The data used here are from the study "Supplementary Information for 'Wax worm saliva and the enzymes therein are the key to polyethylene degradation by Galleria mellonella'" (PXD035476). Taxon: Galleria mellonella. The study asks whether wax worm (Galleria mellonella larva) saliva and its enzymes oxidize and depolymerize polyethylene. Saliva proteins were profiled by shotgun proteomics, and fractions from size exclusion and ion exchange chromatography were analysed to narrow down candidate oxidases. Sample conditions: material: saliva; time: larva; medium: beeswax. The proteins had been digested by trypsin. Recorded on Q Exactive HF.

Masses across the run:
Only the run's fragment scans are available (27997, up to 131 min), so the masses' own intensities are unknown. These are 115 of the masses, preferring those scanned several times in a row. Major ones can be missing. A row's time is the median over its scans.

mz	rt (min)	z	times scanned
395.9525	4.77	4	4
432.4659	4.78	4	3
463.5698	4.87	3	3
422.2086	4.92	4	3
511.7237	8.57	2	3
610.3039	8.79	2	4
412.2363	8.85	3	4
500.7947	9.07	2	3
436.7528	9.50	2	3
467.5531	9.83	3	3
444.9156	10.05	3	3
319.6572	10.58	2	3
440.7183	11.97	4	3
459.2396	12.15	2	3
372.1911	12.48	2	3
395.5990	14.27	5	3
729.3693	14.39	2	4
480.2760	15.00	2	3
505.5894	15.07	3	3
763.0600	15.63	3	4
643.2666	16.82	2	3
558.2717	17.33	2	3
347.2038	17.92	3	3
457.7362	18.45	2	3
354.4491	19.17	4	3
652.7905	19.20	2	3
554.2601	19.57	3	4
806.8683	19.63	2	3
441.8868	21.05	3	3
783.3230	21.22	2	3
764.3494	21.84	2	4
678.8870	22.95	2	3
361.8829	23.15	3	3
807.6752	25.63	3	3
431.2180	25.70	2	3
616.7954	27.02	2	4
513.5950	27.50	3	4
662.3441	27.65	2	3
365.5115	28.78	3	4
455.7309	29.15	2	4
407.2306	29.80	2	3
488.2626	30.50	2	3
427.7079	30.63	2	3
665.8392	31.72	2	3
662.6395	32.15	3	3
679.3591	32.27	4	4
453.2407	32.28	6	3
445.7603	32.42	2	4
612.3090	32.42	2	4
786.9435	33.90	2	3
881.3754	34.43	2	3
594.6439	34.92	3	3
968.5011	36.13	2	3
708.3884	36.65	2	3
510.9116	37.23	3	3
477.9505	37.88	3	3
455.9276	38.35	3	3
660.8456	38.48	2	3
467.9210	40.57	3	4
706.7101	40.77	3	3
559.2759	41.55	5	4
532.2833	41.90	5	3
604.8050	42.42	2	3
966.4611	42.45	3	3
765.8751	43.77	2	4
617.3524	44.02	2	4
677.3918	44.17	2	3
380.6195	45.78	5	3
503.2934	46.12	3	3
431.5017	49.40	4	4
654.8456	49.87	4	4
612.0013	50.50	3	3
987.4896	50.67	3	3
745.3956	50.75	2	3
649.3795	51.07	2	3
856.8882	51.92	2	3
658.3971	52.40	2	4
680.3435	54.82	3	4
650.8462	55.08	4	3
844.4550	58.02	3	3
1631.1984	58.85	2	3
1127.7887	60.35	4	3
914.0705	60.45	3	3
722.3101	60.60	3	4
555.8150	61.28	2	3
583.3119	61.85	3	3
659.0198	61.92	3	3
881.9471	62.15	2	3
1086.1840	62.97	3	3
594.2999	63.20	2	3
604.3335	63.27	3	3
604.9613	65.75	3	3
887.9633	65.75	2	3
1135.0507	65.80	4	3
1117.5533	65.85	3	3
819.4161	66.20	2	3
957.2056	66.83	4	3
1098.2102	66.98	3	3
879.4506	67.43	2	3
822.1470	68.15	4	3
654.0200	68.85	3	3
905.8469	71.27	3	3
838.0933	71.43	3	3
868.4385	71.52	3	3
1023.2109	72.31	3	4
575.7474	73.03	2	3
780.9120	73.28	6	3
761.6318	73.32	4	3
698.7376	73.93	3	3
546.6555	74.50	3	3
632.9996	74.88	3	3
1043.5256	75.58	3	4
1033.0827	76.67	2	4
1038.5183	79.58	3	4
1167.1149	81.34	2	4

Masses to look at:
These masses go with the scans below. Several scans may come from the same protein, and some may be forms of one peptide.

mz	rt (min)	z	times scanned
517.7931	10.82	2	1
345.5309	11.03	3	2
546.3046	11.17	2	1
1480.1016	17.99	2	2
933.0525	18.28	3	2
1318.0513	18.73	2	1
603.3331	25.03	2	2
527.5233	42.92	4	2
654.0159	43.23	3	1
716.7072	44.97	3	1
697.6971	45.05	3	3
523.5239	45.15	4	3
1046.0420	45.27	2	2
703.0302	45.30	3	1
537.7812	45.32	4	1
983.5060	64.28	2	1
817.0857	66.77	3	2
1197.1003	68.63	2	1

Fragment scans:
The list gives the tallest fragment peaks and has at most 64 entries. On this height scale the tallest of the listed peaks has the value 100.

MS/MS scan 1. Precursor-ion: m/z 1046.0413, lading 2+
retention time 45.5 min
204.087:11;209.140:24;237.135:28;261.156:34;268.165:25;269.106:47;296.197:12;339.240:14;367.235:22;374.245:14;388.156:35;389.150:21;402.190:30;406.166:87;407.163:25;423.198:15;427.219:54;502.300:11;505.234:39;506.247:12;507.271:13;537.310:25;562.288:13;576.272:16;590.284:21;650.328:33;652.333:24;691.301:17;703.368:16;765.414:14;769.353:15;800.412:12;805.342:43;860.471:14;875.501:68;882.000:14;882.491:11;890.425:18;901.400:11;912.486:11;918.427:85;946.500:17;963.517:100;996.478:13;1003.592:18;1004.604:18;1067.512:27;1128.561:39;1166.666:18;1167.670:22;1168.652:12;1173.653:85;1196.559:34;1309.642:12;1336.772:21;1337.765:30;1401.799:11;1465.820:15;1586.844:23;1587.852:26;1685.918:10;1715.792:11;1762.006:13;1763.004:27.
Interpretation: MHHVADNIPIPTLDYLNK (prob. 0.99)
Protein: Transferrin (LOC113509694, Q6UQ29)
Ion assignments:
m/z 209.140: int HV-CO
m/z 237.135: int HV
m/z 261.156: y2
m/z 269.106: b2
m/z 388.156: b3-H2O
m/z 406.166: b3
m/z 423.198: int HVAD
m/z 427.219: int PTLD
m/z 505.234: b4
m/z 576.272: b5
m/z 590.284: int PTLDY
m/z 652.333: y5
m/z 691.301: b6
m/z 703.368: int PTLDYL
m/z 765.414: y6
m/z 805.342: b7
m/z 901.400: b8-NH3
m/z 918.427: b8
m/z 963.517: y8
m/z 1128.561: b10
m/z 1173.653: y10
m/z 1309.642: b12-NH3
m/z 1586.844: y14
m/z 1587.852: y14+i
m/z 1685.918: y15

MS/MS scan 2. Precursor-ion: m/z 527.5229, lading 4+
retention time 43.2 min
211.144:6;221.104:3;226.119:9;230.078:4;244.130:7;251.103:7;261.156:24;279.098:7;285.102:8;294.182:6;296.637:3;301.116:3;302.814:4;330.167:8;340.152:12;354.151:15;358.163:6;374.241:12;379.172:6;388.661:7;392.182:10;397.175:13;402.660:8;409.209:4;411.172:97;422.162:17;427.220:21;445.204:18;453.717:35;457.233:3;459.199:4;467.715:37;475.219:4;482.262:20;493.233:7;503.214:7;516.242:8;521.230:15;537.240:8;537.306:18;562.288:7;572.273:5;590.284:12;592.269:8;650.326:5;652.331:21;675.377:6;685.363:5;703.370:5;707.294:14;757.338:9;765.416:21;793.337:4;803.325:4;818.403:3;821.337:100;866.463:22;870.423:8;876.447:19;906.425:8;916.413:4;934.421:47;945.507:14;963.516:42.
Against scan 1, this peptide measures about 15.99 Da heavier. The peaks in common include scan 1's y2, y5, y6 and y8. Shifted by that mass: scan 1's b2 to 285.102, b3 to 422.162, b4 to 521.230, b5 to 592.269, b6 to 707.294.
Interpretation: M[Oxidation]HHVADNIPIPTLDYLNK (prob. 0.98)
Protein: Transferrin (LOC113509694, Q6UQ29)
Ion assignments:
m/z 211.144: int IP
m/z 221.104: b2-CH4SO
m/z 230.078: int DN
m/z 244.130: y2-NH3
m/z 251.103: int DY-CO
m/z 261.156: y2
m/z 279.098: int DY
m/z 285.102: b2
m/z 296.637: b5²⁺
m/z 301.116: int ADN
m/z 330.167: int TLD
m/z 354.151: b6²⁺
m/z 358.163: b3-CH4SO
m/z 374.241: y3
m/z 392.182: int LDY
m/z 402.660: b7-NH3²⁺
m/z 411.172: b7²⁺
m/z 422.162: b3
m/z 427.220: int PTLD
m/z 457.233: b4-CH4SO
m/z 459.199: b8-NH3²⁺
m/z 467.715: b8²⁺
m/z 482.262: y8²⁺
m/z 493.233: a4
m/z 516.242: b9²⁺
m/z 521.230: b4
m/z 537.306: y4
m/z 590.284: int PTLDY
m/z 592.269: b5
m/z 652.331: y5
m/z 703.370: int PTLDYL
m/z 707.294: b6
m/z 757.338: b7-CH4SO
m/z 765.416: y6
m/z 793.337: a7
m/z 803.325: b7-H2O
m/z 821.337: b7
m/z 866.463: y7
m/z 870.423: b8-CH4SO
m/z 906.425: a8
m/z 916.413: b8-H2O
m/z 934.421: b8
m/z 945.507: y8-H2O
m/z 963.516: y8

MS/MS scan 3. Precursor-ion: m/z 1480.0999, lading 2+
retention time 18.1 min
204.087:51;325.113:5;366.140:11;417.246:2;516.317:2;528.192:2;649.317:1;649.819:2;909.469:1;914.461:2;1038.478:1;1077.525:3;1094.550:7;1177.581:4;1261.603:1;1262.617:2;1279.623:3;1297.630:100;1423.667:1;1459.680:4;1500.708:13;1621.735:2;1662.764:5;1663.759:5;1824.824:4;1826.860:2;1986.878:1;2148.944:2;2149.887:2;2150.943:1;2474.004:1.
Interpretation: AN[Glycan:HexNAc2Hex9]YTEVIER (prob. 0.90)
Protein: Transferrin (LOC113509694, Q6UQ29)
Ion assignments:
m/z 204.087: ox HexNAc
m/z 366.140: ox HexHexNAc
m/z 417.246: y3
m/z 516.317: y4
m/z 528.192: ox Hex2HexNAc
m/z 649.317: Y1²⁺
m/z 649.819: Y1²⁺+i
m/z 909.469: y7
m/z 1094.550: Y0
m/z 1297.630: Y1
m/z 1500.708: Y2
m/z 1662.764: Y3
m/z 1663.759: Y3+i
m/z 1824.824: Y4
m/z 1986.878: Y5

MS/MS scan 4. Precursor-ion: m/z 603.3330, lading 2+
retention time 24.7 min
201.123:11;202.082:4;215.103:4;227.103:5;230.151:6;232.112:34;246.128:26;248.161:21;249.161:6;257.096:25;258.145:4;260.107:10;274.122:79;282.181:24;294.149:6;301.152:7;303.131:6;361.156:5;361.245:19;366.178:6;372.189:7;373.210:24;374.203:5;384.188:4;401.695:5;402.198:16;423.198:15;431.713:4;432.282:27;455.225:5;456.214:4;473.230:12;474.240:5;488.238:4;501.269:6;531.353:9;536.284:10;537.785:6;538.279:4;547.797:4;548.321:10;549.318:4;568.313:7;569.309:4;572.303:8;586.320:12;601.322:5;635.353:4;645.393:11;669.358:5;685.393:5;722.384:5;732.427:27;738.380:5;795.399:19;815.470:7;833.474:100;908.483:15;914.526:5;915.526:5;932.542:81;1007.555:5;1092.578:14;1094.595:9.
Interpretation: LC[Carbamidomethyl]VTSNVALTK (prob. 0.99)
Protein: Transferrin (LOC113509694, Q6UQ29)
Ion assignments:
m/z 201.123: int VT
m/z 202.082: int SN
m/z 230.151: y2-H2O
m/z 232.112: int C[Carbamidomethyl]V-CO
m/z 246.128: a2
m/z 248.161: y2
m/z 260.107: int C[Carbamidomethyl]V
m/z 274.122: b2
m/z 301.152: int SNV
m/z 303.131: int TSN
m/z 361.156: int C[Carbamidomethyl]VT
m/z 361.245: y3
m/z 372.189: int SNVA
m/z 402.198: int VTSN
m/z 432.282: y4
m/z 474.240: b4
m/z 531.353: y5
m/z 537.785: y10-H2O²⁺
m/z 538.279: y10-NH3²⁺
m/z 645.393: y6
m/z 732.427: y7
m/z 815.470: y8-H2O
m/z 833.474: y8
m/z 914.526: y9-H2O
m/z 915.526: y9-H2O+i
m/z 932.542: y9
m/z 1092.578: y10

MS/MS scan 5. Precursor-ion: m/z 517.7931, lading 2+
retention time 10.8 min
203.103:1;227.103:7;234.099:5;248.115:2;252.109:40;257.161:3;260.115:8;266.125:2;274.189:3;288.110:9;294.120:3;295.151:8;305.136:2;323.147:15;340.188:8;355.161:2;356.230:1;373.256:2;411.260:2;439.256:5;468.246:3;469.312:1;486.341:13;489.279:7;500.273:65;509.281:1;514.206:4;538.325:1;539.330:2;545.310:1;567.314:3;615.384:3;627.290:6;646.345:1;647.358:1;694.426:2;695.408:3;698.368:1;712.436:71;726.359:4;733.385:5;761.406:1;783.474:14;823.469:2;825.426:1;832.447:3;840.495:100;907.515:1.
Interpretation: GHGAPELVVR (prob. 0.99)
Protein: Transferrin (LOC113509694, Q6UQ29)
Ion assignments:
m/z 227.103: int PE
m/z 234.099: b3-H2O
m/z 252.109: b3
m/z 257.161: y2-NH3
m/z 266.125: int HGA
m/z 274.189: y2
m/z 295.151: a4
m/z 305.136: b4-H2O
m/z 323.147: b4
m/z 340.188: int PEL
m/z 355.161: int GAPE
m/z 356.230: y3-NH3
m/z 373.256: y3
m/z 439.256: int PELV
m/z 469.312: y4-NH3
m/z 486.341: y4
m/z 489.279: y9²⁺
m/z 509.281: precursor-NH3²⁺
m/z 538.325: int PELVV
m/z 615.384: y5
m/z 694.426: y6-H2O
m/z 695.408: y6-NH3
m/z 712.436: y6
m/z 783.474: y7
m/z 823.469: y8-NH3
m/z 840.495: y8

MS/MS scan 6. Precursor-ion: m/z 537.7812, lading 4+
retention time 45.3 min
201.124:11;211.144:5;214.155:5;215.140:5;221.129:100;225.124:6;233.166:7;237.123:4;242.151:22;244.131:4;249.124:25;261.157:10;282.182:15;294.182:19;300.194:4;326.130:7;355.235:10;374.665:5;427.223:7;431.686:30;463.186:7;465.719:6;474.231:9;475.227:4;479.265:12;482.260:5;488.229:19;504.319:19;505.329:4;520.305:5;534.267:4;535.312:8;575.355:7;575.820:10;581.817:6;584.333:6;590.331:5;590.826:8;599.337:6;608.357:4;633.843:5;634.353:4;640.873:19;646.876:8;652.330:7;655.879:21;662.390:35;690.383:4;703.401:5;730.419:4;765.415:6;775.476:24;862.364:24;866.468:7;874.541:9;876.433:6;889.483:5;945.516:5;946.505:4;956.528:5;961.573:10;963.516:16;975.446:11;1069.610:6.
Interpretation: [Carbamidomethyl]-MHHVADNIPIPTLDYLNK (prob. 0.30) or MH[Carbamidomethyl]HVADNIPIPTLDYLNK (prob. 0.25) or M[Carbamidomethyl]HHVADNIPIPTLDYLNK (prob. 0.15)
Too few site-determining ions to place the modification firmly.
Protein: Transferrin (LOC113509694, Q6UQ29), if the peptide is right
Ion assignments, taking the likeliest candidate:
m/z 244.131: y2-NH3
m/z 261.157: y2
m/z 326.130: b2
m/z 374.665: b6²⁺
m/z 431.686: b7²⁺
m/z 463.186: b3
m/z 482.260: y8²⁺
m/z 488.229: b8²⁺
m/z 652.330: y5
m/z 765.415: y6
m/z 862.364: b7
m/z 866.468: y7
m/z 945.516: y8-H2O
m/z 963.516: y8
m/z 975.446: b8

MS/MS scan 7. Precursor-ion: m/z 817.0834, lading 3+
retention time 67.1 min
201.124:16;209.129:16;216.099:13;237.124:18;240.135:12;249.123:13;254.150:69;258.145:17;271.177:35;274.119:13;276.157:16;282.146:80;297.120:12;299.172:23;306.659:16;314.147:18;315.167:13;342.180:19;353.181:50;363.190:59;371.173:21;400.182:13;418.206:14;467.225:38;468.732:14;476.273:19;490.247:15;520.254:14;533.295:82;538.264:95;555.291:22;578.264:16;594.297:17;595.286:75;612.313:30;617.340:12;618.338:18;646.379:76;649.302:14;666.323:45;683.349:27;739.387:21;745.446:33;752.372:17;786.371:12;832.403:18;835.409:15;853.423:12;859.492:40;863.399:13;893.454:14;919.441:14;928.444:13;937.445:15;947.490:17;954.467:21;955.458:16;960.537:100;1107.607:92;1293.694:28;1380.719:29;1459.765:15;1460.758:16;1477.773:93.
Interpretation: unassigned

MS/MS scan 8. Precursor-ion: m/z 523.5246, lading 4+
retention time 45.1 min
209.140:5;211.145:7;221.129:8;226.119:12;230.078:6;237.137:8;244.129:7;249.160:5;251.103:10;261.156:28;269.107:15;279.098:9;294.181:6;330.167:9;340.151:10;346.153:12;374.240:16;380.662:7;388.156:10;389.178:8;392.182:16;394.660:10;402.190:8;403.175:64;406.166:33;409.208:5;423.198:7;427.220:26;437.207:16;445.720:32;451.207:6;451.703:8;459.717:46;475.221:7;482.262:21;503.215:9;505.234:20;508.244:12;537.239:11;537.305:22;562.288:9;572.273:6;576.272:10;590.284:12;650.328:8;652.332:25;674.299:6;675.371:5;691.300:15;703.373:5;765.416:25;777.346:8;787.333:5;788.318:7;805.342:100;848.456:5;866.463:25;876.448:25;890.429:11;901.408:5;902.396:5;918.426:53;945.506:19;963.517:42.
Same neutral mass as scan 1, at another charge and at about the same time. The peaks in common include that scan's b5, b6, b7, b8, y2, y5, y6 and y8.
Interpretation: MHHVADNIPIPTLDYLNK (prob. 0.99)
Protein: Transferrin (LOC113509694, Q6UQ29)
Ion assignments:
m/z 209.140: int HV-CO
m/z 211.145: int IP
m/z 230.078: int DN
m/z 237.137: int HV
m/z 244.129: y2-NH3
m/z 251.103: int DY-CO
m/z 261.156: y2
m/z 269.107: b2
m/z 279.098: int DY
m/z 330.167: int TLD
m/z 346.153: b6²⁺
m/z 374.240: y3
m/z 388.156: b3-H2O
m/z 392.182: int LDY
m/z 394.660: b7-NH3²⁺
m/z 403.175: b7²⁺
m/z 406.166: b3
m/z 409.208: b11³⁺
m/z 423.198: int HVAD
m/z 427.220: int PTLD
m/z 451.207: b8-NH3²⁺
m/z 459.717: b8²⁺
m/z 482.262: y8²⁺
m/z 505.234: b4
m/z 508.244: b9²⁺
m/z 537.305: y4
m/z 576.272: b5
m/z 590.284: int PTLDY
m/z 652.332: y5
m/z 691.300: b6
m/z 765.416: y6
m/z 777.346: a7
m/z 787.333: b7-H2O
m/z 788.318: b7-NH3
m/z 805.342: b7
m/z 848.456: y7-H2O
m/z 866.463: y7
m/z 890.429: a8
m/z 901.408: b8-NH3
m/z 918.426: b8
m/z 945.506: y8-H2O
m/z 963.517: y8

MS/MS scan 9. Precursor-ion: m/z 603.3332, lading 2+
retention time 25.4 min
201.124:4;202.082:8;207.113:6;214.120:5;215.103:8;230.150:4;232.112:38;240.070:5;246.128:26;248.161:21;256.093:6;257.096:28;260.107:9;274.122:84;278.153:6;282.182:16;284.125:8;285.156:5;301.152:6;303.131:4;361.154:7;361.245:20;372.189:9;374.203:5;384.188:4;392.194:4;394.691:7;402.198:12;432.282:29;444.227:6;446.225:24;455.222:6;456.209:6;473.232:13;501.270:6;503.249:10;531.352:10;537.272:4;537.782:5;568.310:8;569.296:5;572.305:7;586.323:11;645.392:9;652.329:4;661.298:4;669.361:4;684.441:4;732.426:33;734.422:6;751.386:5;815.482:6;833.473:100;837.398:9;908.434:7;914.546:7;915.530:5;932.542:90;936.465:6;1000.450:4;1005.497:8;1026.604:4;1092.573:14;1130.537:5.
The same precursor as scan 4. The peaks in common include that scan's y3, y4, y5, y6, y7, y8, y9 and y10.
Interpretation: LC[Carbamidomethyl]VTSNVALTK (prob. 0.99)
Protein: Transferrin (LOC113509694, Q6UQ29)
Ion assignments:
m/z 201.124: int VT
m/z 202.082: int SN
m/z 214.120: int NV
m/z 230.150: y2-H2O
m/z 232.112: int C[Carbamidomethyl]V-CO
m/z 246.128: a2
m/z 248.161: y2
m/z 260.107: int C[Carbamidomethyl]V
m/z 274.122: b2
m/z 285.156: int NVA
m/z 301.152: int SNV
m/z 303.131: int TSN
m/z 361.154: int C[Carbamidomethyl]VT
m/z 361.245: y3
m/z 372.189: int SNVA
m/z 402.198: int VTSN
m/z 432.282: y4
m/z 531.352: y5
m/z 537.782: y10-H2O²⁺
m/z 645.392: y6
m/z 732.426: y7
m/z 833.473: y8
m/z 932.542: y9
m/z 1092.573: y10

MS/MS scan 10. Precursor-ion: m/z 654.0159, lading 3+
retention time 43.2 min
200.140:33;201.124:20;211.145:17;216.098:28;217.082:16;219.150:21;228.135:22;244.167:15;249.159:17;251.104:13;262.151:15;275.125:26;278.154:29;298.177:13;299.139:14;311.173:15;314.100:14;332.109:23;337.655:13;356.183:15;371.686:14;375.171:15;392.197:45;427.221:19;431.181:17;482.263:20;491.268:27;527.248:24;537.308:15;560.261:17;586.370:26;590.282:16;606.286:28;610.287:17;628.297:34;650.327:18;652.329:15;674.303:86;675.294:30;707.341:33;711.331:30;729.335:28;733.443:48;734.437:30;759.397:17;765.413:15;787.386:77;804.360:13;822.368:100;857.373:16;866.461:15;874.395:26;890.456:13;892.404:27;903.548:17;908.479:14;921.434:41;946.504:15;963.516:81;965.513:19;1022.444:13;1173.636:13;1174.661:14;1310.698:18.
Compared with scan 1, this peptide measures about 131.04 Da lighter. Shared peaks include that scan's y5, y6, y8 and y10. Moved by the same mass: that scan's b3 to 275.125 (b2 here), b6 to 560.261 (b5 here), b7 to 674.303 (b6 here), b8 to 787.386 (b7 here).
Interpretation: HHVADNIPIPTLDYLNK (prob. 0.99)
Protein: Transferrin (LOC113509694, Q6UQ29)
Ion assignments:
m/z 275.125: b2
m/z 337.655: b6²⁺
m/z 356.183: b3-H2O
m/z 427.221: b4-H2O
m/z 482.263: y8²⁺
m/z 537.308: y4
m/z 560.261: b5
m/z 590.282: int PTLDY
m/z 652.329: y5
m/z 674.303: b6
m/z 765.413: y6
m/z 787.386: b7
m/z 866.461: y7
m/z 946.504: y8-NH3
m/z 963.516: y8
m/z 1173.636: y10

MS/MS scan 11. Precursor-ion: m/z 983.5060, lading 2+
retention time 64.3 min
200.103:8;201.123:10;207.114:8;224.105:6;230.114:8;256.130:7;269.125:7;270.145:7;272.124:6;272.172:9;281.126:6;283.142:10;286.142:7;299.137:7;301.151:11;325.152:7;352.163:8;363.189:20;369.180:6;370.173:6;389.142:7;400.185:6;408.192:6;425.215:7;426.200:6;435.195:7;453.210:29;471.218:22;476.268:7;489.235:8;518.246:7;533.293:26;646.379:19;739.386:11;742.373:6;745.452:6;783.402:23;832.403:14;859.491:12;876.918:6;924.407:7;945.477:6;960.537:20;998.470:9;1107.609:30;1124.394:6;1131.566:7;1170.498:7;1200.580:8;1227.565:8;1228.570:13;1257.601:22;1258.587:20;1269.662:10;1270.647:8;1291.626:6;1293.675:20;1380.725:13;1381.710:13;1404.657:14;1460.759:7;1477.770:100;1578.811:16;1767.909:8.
Interpretation: AGASTTPSWFTNVLGLSEK (prob. 0.99)
Protein: Transferrin (LOC113509694, Q6UQ29)
Ion assignments:
m/z 200.103: b3
m/z 201.123: int LS
m/z 269.125: b4-H2O
m/z 286.142: int TPS
m/z 363.189: y3
m/z 370.173: b5-H2O
m/z 471.218: b6-H2O
m/z 476.268: y4
m/z 489.235: b6
m/z 533.293: y5
m/z 646.379: y6
m/z 739.386: y13²⁺
m/z 745.452: y7
m/z 859.491: y8
m/z 960.537: y9
m/z 1107.609: y10
m/z 1293.675: y11
m/z 1380.725: y12
m/z 1460.759: y13-NH3
m/z 1477.770: y13
m/z 1578.811: y14

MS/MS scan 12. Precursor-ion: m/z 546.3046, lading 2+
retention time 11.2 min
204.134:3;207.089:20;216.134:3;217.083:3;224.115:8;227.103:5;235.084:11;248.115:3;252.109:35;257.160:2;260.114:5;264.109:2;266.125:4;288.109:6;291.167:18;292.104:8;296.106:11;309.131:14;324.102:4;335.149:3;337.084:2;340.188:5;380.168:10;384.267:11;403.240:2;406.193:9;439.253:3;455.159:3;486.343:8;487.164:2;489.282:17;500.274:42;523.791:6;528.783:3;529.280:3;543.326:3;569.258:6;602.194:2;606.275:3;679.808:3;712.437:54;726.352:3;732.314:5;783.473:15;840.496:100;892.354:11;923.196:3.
Compared with scan 5, the neutral mass is about 57.02 Da heavier. The peaks in common include that scan's y4, y6, y7, y8 and y9²⁺. Moved by the same mass: scan 5's b3 to 309.131, b4 to 380.168.
Interpretation: [Carbamidomethyl]-GHGAPELVVR (prob. 0.65) or GH[Carbamidomethyl]GAPELVVR (prob. 0.15)
Too few site-determining ions to place the modification firmly.
Protein: Transferrin (LOC113509694, Q6UQ29), if the peptide is right
Ion assignments, taking the likeliest candidate:
m/z 224.115: a2
m/z 227.103: int PE
m/z 252.109: b2
m/z 257.160: y2-NH3
m/z 266.125: int HGA
m/z 309.131: b3
m/z 340.188: int PEL
m/z 380.168: b4
m/z 439.253: int PELV
m/z 486.343: y4
m/z 489.282: y9²⁺
m/z 712.437: y6
m/z 783.473: y7
m/z 840.496: y8

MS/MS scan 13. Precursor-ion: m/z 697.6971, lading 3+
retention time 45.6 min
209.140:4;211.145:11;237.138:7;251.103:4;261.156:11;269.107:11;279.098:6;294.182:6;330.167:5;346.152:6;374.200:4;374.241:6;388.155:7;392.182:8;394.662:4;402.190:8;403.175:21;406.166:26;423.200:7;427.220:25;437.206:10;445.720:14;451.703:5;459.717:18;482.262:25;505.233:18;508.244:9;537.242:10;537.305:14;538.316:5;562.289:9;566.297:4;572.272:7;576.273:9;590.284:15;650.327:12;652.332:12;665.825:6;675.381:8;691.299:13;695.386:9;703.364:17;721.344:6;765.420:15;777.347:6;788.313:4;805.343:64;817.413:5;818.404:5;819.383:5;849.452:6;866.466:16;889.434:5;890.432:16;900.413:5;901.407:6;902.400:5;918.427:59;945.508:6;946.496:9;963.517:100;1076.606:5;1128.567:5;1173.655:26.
The same neutral mass as scan 8, at another charge and at about the same time. Shared peaks include scan 8's y2, y3, y4, y5, y6, y7, y8 and y8²⁺.
Interpretation: MHHVADNIPIPTLDYLNK (prob. 0.99)
Protein: Transferrin (LOC113509694, Q6UQ29)
Ion assignments:
m/z 211.145: int IP
m/z 251.103: int DY-CO
m/z 261.156: y2
m/z 269.107: b2
m/z 279.098: int DY
m/z 330.167: int TLD
m/z 346.152: b6²⁺
m/z 374.241: y3
m/z 388.155: b3-H2O
m/z 392.182: int LDY
m/z 394.662: b7-NH3²⁺
m/z 403.175: b7²⁺
m/z 406.166: b3
m/z 423.200: int HVAD
m/z 427.220: int PTLD
m/z 459.717: b8²⁺
m/z 482.262: y8²⁺
m/z 505.233: b4
m/z 508.244: b9²⁺
m/z 537.305: y4
m/z 576.273: b5
m/z 590.284: int PTLDY
m/z 652.332: y5
m/z 691.299: b6
m/z 703.364: int PTLDYL
m/z 765.420: y6
m/z 777.347: a7
m/z 788.313: b7-NH3
m/z 805.343: b7
m/z 866.466: y7
m/z 890.432: a8
m/z 900.413: b8-H2O
m/z 901.407: b8-NH3
m/z 918.427: b8
m/z 945.508: y8-H2O
m/z 946.496: y8-NH3
m/z 963.517: y8
m/z 1076.606: y9
m/z 1128.567: b10
m/z 1173.655: y10

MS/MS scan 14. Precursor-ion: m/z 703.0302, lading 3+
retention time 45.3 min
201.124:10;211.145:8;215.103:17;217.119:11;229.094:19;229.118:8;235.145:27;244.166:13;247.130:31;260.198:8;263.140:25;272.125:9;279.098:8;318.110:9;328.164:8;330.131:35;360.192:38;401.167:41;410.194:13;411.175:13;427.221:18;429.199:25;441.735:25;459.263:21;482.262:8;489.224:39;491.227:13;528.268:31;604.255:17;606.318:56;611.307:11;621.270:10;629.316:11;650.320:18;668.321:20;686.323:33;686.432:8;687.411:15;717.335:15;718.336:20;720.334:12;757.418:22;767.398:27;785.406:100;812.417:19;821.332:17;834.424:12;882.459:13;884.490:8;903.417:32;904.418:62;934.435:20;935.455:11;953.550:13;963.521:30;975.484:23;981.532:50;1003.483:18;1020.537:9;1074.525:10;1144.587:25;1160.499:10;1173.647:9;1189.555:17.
Same neutral mass as scan 2, at another charge, but 2 min later. The peaks in common include scan 2's b7, b7²⁺, b8, y8 and y8²⁺.
Interpretation: M[Oxidation]HHVADNIPIPTLDYLNK (prob. 0.60)
Protein: Transferrin (LOC113509694, Q6UQ29), if the peptide is right
Ion assignments:
m/z 411.175: b7²⁺
m/z 482.262: y8²⁺
m/z 528.268: b5-CH4SO
m/z 785.406: y14-NH3²⁺
m/z 821.332: b7
m/z 934.435: b8
m/z 963.521: y8
m/z 1173.647: y10
Probably co-isolated: DVDAVWLDGPC[Carbamidomethyl]R (2+, m/z 701.83): b2 215.103, b3 330.131, b4 401.167, y4 489.224, y5 604.255, y6 717.335, y7 903.417

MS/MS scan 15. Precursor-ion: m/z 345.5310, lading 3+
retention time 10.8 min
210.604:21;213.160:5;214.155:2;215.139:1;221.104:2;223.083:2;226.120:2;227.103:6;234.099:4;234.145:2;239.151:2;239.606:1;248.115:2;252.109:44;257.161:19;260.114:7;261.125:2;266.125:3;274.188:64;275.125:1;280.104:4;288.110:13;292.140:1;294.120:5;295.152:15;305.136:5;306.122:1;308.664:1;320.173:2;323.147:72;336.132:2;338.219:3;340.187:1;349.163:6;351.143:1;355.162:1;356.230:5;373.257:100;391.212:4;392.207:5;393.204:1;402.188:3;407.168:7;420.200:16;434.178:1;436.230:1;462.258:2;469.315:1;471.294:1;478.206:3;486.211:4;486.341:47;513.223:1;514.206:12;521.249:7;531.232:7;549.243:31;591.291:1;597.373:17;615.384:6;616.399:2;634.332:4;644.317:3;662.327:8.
The same neutral mass as scan 5, at another charge and at about the same time. The peaks in common include scan 5's b3, b4, y2, y3, y4 and y5.
Interpretation: GHGAPELVVR (prob. 0.98)
Protein: Transferrin (LOC113509694, Q6UQ29)
Ion assignments:
m/z 210.604: b5²⁺
m/z 213.160: int LV
m/z 226.120: int GAP
m/z 227.103: int PE
m/z 234.099: b3-H2O
m/z 252.109: b3
m/z 257.161: y2-NH3
m/z 266.125: int HGA
m/z 274.188: y2
m/z 275.125: b6²⁺
m/z 295.152: a4
m/z 305.136: b4-H2O
m/z 323.147: b4
m/z 340.187: int PEL
m/z 355.162: int GAPE
m/z 356.230: y3-NH3
m/z 373.257: y3
m/z 392.207: a5
m/z 402.188: b5-H2O
m/z 420.200: b5
m/z 469.315: y4-NH3
m/z 486.341: y4
m/z 521.249: a6
m/z 531.232: b6-H2O
m/z 549.243: b6
m/z 597.373: y5-H2O
m/z 615.384: y5
m/z 634.332: a7
m/z 644.317: b7-H2O
m/z 662.327: b7

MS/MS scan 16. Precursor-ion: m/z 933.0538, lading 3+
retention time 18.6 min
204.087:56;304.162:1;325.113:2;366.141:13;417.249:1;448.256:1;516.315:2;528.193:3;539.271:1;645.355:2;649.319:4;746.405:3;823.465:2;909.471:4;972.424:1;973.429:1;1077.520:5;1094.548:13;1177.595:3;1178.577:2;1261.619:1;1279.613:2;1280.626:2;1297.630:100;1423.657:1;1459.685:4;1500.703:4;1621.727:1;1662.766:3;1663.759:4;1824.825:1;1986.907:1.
Interpretation: AN[Glycan:HexNAc2Hex8]YTEVIER (prob. 0.90)
Protein: Transferrin (LOC113509694, Q6UQ29)
Ion assignments:
m/z 204.087: ox HexNAc
m/z 304.162: y2
m/z 366.141: ox HexHexNAc
m/z 417.249: y3
m/z 516.315: y4
m/z 528.193: ox Hex2HexNAc
m/z 645.355: y5
m/z 649.319: Y1²⁺
m/z 746.405: y6
m/z 909.471: y7
m/z 1094.548: Y0
m/z 1297.630: Y1
m/z 1500.703: Y2
m/z 1662.766: Y3
m/z 1663.759: Y3+i
m/z 1824.825: Y4

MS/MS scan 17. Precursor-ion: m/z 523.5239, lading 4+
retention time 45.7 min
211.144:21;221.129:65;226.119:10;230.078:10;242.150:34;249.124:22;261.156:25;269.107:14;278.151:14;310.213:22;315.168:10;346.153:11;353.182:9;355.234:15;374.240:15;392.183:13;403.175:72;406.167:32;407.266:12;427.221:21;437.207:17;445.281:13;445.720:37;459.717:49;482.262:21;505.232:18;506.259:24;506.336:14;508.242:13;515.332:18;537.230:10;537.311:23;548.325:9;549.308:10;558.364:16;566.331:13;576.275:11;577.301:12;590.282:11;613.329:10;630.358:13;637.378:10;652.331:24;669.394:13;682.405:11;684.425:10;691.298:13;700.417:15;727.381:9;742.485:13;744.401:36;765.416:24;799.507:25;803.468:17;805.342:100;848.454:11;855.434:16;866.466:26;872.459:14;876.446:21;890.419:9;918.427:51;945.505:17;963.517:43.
Same neutral mass as scan 1, at another charge and at about the same time. Recurring here: that scan's b5, b6, b7, b8, y2, y5, y6 and y8.
Interpretation: MHHVADNIPIPTLDYLNK (prob. 0.99)
Protein: Transferrin (LOC113509694, Q6UQ29)
Ion assignments:
m/z 211.144: int IP
m/z 230.078: int DN
m/z 261.156: y2
m/z 269.107: b2
m/z 346.153: b6²⁺
m/z 374.240: y3
m/z 392.183: int LDY
m/z 403.175: b7²⁺
m/z 406.167: b3
m/z 427.221: int PTLD
m/z 459.717: b8²⁺
m/z 482.262: y8²⁺
m/z 505.232: b4
m/z 508.242: b9²⁺
m/z 576.275: b5
m/z 590.282: int PTLDY
m/z 652.331: y5
m/z 691.298: b6
m/z 765.416: y6
m/z 805.342: b7
m/z 848.454: y7-H2O
m/z 866.466: y7
m/z 918.427: b8
m/z 945.505: y8-H2O
m/z 963.517: y8

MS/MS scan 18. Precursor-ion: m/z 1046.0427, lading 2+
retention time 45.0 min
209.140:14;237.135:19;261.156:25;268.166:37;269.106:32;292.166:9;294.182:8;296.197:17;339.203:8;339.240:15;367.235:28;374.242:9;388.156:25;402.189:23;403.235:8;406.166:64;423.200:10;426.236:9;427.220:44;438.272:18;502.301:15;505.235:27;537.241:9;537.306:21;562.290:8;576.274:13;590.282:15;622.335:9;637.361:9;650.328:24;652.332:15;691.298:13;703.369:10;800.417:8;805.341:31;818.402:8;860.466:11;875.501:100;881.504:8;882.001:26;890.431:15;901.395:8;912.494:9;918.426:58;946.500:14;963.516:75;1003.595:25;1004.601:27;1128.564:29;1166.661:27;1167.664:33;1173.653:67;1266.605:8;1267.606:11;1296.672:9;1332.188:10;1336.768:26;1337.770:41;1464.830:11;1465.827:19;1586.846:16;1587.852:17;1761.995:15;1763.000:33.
Same neutral mass as scan 13, at another charge. Shared peaks include that scan's b8, b10, y2, y3, y4, y5, y8 and y10.
Interpretation: MHHVADNIPIPTLDYLNK (prob. 0.99)
Protein: Transferrin (LOC113509694, Q6UQ29)
Ion assignments:
m/z 261.156: y2
m/z 269.106: b2
m/z 374.242: y3
m/z 388.156: b3-H2O
m/z 406.166: b3
m/z 423.200: int HVAD
m/z 427.220: int PTLD
m/z 438.272: int NIPI
m/z 505.235: b4
m/z 537.306: y4
m/z 576.274: b5
m/z 590.282: int PTLDY
m/z 637.361: int PIPTLD
m/z 652.332: y5
m/z 691.298: b6
m/z 703.369: int PTLDYL
m/z 805.341: b7
m/z 890.431: a8
m/z 901.395: b8-NH3
m/z 918.426: b8
m/z 963.516: y8
m/z 1128.564: b10
m/z 1173.653: y10
m/z 1586.846: y14
m/z 1587.852: y14+i

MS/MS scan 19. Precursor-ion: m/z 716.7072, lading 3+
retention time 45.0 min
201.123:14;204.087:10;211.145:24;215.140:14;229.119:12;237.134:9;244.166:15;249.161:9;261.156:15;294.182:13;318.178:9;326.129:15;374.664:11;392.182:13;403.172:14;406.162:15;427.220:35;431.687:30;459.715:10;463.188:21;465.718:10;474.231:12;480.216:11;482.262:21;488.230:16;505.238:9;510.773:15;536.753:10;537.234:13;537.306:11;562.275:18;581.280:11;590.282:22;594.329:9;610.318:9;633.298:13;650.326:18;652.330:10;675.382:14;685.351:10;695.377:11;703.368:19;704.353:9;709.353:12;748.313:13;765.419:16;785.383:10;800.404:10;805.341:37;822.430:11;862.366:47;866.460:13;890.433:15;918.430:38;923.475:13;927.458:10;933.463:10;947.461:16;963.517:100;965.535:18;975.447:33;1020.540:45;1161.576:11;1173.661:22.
Interpretation: [Carbamidomethyl]-MHHVADNIPIPTLDYLNK (prob. 0.35) or MH[Carbamidomethyl]HVADNIPIPTLDYLNK (prob. 0.15) or M[Carbamidomethyl]HHVADNIPIPTLDYLNK (prob. 0.15)
Too few site-determining ions to place the modification firmly.
Protein: Transferrin (LOC113509694, Q6UQ29), if the peptide is right
Ion assignments, taking the likeliest candidate:
m/z 261.156: y2
m/z 326.129: b2
m/z 374.664: b6²⁺
m/z 392.182: int LDY
m/z 427.220: int PTLD
m/z 431.687: b7²⁺
m/z 463.188: b3
m/z 482.262: y8²⁺
m/z 488.230: b8²⁺
m/z 536.753: b9²⁺
m/z 537.306: y4
m/z 590.282: int PTLDY
m/z 633.298: b5
m/z 652.330: y5
m/z 703.368: int PTLDYL
m/z 748.313: b6
m/z 765.419: y6
m/z 862.366: b7
m/z 866.460: y7
m/z 963.517: y8
m/z 975.447: b8
m/z 1173.661: y10

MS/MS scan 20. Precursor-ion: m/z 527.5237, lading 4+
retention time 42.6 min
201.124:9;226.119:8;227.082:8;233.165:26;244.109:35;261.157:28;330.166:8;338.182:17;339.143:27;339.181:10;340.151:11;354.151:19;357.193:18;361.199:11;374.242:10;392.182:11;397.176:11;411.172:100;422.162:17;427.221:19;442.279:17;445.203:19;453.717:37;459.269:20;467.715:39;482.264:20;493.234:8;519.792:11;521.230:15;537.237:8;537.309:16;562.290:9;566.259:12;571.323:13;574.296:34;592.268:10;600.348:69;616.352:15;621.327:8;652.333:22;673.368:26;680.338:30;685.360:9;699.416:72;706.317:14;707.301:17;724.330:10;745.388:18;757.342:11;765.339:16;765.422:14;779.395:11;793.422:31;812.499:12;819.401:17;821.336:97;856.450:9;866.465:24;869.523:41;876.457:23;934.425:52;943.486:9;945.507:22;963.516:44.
The same precursor as scan 2. Shared peaks include that scan's y2, y3, y4, y5, y6, y7, y8 and y8²⁺.
Interpretation: M[Oxidation]HHVADNIPIPTLDYLNK (prob. 0.95)
Protein: Transferrin (LOC113509694, Q6UQ29)
Ion assignments:
m/z 261.157: y2
m/z 330.166: int TLD
m/z 354.151: b6²⁺
m/z 374.242: y3
m/z 392.182: int LDY
m/z 411.172: b7²⁺
m/z 422.162: b3
m/z 427.221: int PTLD
m/z 467.715: b8²⁺
m/z 482.264: y8²⁺
m/z 493.234: a4
m/z 521.230: b4
m/z 537.309: y4
m/z 592.268: b5
m/z 652.333: y5
m/z 707.301: b6
m/z 757.342: b7-CH4SO
m/z 765.422: y6
m/z 821.336: b7
m/z 866.465: y7
m/z 934.425: b8
m/z 945.507: y8-H2O
m/z 963.516: y8
Probably co-isolated: WGIVGTPLGR (2+, m/z 528.31): b2 244.109, b3 357.193, y4 442.279, y6 600.348, y7 699.416, y8 812.499, y9 869.523

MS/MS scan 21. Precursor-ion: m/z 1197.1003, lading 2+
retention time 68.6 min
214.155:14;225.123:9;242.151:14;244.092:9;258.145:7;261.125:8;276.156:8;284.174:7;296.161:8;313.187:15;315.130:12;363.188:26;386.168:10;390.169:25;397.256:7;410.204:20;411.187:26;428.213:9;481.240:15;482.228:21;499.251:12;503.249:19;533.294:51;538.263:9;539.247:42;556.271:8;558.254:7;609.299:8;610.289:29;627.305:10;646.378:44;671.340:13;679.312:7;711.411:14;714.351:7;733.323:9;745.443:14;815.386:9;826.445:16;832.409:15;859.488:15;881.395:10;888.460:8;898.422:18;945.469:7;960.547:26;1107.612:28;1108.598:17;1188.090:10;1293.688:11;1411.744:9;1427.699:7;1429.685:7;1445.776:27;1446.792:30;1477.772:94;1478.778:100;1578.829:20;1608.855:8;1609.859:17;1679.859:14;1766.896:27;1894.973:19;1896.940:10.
Compared with scan 11, this peptide measures about 427.19 Da heavier. The peaks in common include scan 11's y6, y7, y8, y9, y10, y11, y13 and y14. Moved by the same mass: that scan's b3 to 627.305 (b7 here).
Interpretation: QLAN[Deamidated]AGASTTPSWFTNVLGLSEK (prob. 0.99)
Protein: Transferrin (LOC113509694, Q6UQ29)
Ion assignments:
m/z 214.155: a2
m/z 225.123: b2-NH3
m/z 242.151: b2
m/z 244.092: int N[Deamidated]AG
m/z 258.145: y2-H2O
m/z 276.156: y2
m/z 296.161: b3-NH3
m/z 313.187: b3
m/z 315.130: int AN[Deamidated]AG
m/z 363.188: y3
m/z 410.204: b4-H2O
m/z 411.187: b4-NH3
m/z 428.213: b4
m/z 481.240: b5-H2O
m/z 482.228: b5-NH3
m/z 499.251: b5
m/z 533.294: y5
m/z 538.263: b6-H2O
m/z 539.247: b6-NH3
m/z 556.271: b6
m/z 609.299: b7-H2O
m/z 610.289: b7-NH3
m/z 627.305: b7
m/z 646.378: y6
m/z 714.351: b8
m/z 745.443: y7
m/z 815.386: b9
m/z 859.488: y8
m/z 898.422: b10-H2O
m/z 960.547: y9
m/z 1107.612: y10
m/z 1188.090: precursor-H2O²⁺
m/z 1293.688: y11
m/z 1477.772: y13
m/z 1478.778: y13+i
m/z 1578.829: y14
m/z 1679.859: y15
m/z 1766.896: y16
m/z 1894.973: y18

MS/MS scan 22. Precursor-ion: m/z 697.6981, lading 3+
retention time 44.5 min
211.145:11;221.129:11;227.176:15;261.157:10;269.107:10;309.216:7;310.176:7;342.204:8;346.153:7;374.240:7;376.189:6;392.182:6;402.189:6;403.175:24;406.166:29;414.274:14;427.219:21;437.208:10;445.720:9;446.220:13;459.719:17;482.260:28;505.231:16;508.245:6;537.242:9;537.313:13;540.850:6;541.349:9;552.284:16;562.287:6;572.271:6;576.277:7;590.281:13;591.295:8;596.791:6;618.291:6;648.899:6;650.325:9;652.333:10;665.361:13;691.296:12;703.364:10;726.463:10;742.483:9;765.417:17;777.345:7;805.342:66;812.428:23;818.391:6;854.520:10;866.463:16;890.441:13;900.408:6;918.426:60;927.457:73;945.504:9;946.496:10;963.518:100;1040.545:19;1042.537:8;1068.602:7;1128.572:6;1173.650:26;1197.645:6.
The same neutral mass as scan 18, in a different charge state and at about the same time. Shared peaks include scan 18's b7, b8, b10, y2, y3, y5, y8 and y10.
Interpretation: MHHVADNIPIPTLDYLNK (prob. 0.99)
Protein: Transferrin (LOC113509694, Q6UQ29)
Ion assignments:
m/z 211.145: int IP
m/z 261.157: y2
m/z 269.107: b2
m/z 346.153: b6²⁺
m/z 374.240: y3
m/z 392.182: int LDY
m/z 403.175: b7²⁺
m/z 406.166: b3
m/z 427.219: int PTLD
m/z 459.719: b8²⁺
m/z 482.260: y8²⁺
m/z 505.231: b4
m/z 508.245: b9²⁺
m/z 576.277: b5
m/z 590.281: int PTLDY
m/z 652.333: y5
m/z 691.296: b6
m/z 703.364: int PTLDYL
m/z 765.417: y6
m/z 777.345: a7
m/z 805.342: b7
m/z 866.463: y7
m/z 900.408: b8-H2O
m/z 918.426: b8
m/z 945.504: y8-H2O
m/z 946.496: y8-NH3
m/z 963.518: y8
m/z 1128.572: b10
m/z 1173.650: y10

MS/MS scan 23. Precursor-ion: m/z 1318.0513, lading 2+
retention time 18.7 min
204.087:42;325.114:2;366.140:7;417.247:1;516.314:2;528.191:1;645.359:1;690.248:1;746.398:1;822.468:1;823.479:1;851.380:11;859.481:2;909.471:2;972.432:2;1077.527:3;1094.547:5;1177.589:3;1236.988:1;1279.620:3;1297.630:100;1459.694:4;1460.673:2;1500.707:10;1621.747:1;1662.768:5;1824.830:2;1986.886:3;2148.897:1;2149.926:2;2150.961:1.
Interpretation: ANYTEVIER, glycosylated (about 1541 Da of glycan, composition uncertain) (prob. 0.90)
Protein: Transferrin (LOC113509694, Q6UQ29)
Ion assignments:
m/z 204.087: ox HexNAc
m/z 366.140: ox HexHexNAc
m/z 417.247: y3
m/z 516.314: y4
m/z 528.191: ox Hex2HexNAc
m/z 645.359: y5
m/z 746.398: y6
m/z 909.471: y7
m/z 1094.547: Y0
m/z 1297.630: Y1
m/z 1500.707: Y2
m/z 1662.768: Y3
m/z 1824.830: Y4
m/z 1986.886: Y5

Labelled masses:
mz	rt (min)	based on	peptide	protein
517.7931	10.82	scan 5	GHGAPELVVR	Transferrin (Q6UQ29)
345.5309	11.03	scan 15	GHGAPELVVR	Transferrin (Q6UQ29)
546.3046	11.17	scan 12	[Carbamidomethyl]-GHGAPELVVR (uncertain)	Transferrin (Q6UQ29), if the peptide is right
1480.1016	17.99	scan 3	AN[Glycan:HexNAc2Hex9]YTEVIER	Transferrin (Q6UQ29)
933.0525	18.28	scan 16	AN[Glycan:HexNAc2Hex8]YTEVIER	Transferrin (Q6UQ29)
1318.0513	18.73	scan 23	ANYTEVIER, glycosylated (about 1541 Da of glycan, composition uncertain)	Transferrin (Q6UQ29)
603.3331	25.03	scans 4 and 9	LC[Carbamidomethyl]VTSNVALTK	Transferrin (Q6UQ29)
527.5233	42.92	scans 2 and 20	M[Oxidation]HHVADNIPIPTLDYLNK	Transferrin (Q6UQ29)
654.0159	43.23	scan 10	HHVADNIPIPTLDYLNK	Transferrin (Q6UQ29)
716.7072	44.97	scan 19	[Carbamidomethyl]-MHHVADNIPIPTLDYLNK (only a guess)	Transferrin (Q6UQ29), if the peptide is right
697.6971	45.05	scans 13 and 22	MHHVADNIPIPTLDYLNK	Transferrin (Q6UQ29)
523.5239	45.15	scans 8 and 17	MHHVADNIPIPTLDYLNK	Transferrin (Q6UQ29)
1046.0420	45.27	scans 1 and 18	MHHVADNIPIPTLDYLNK	Transferrin (Q6UQ29)
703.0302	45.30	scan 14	M[Oxidation]HHVADNIPIPTLDYLNK (uncertain)	Transferrin (Q6UQ29), if the peptide is right
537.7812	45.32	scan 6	[Carbamidomethyl]-MHHVADNIPIPTLDYLNK (only a guess)	Transferrin (Q6UQ29), if the peptide is right
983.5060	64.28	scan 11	AGASTTPSWFTNVLGLSEK	Transferrin (Q6UQ29)
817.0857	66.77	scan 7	unlabelled	-
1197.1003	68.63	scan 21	QLAN[Deamidated]AGASTTPSWFTNVLGLSEK	Transferrin (Q6UQ29)

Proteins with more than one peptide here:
- Scans 1, 2, 3, 4, 5, 8, 9, 10, 11, 13, 15, 16, 17, 18, 20, 21, 22 and 23: 7 peptides of Transferrin (LOC113509694, Q6UQ29). These scans cover residues 312-382 of its 680 residues. Scans 6, 12, 14 and 19 may belong here too.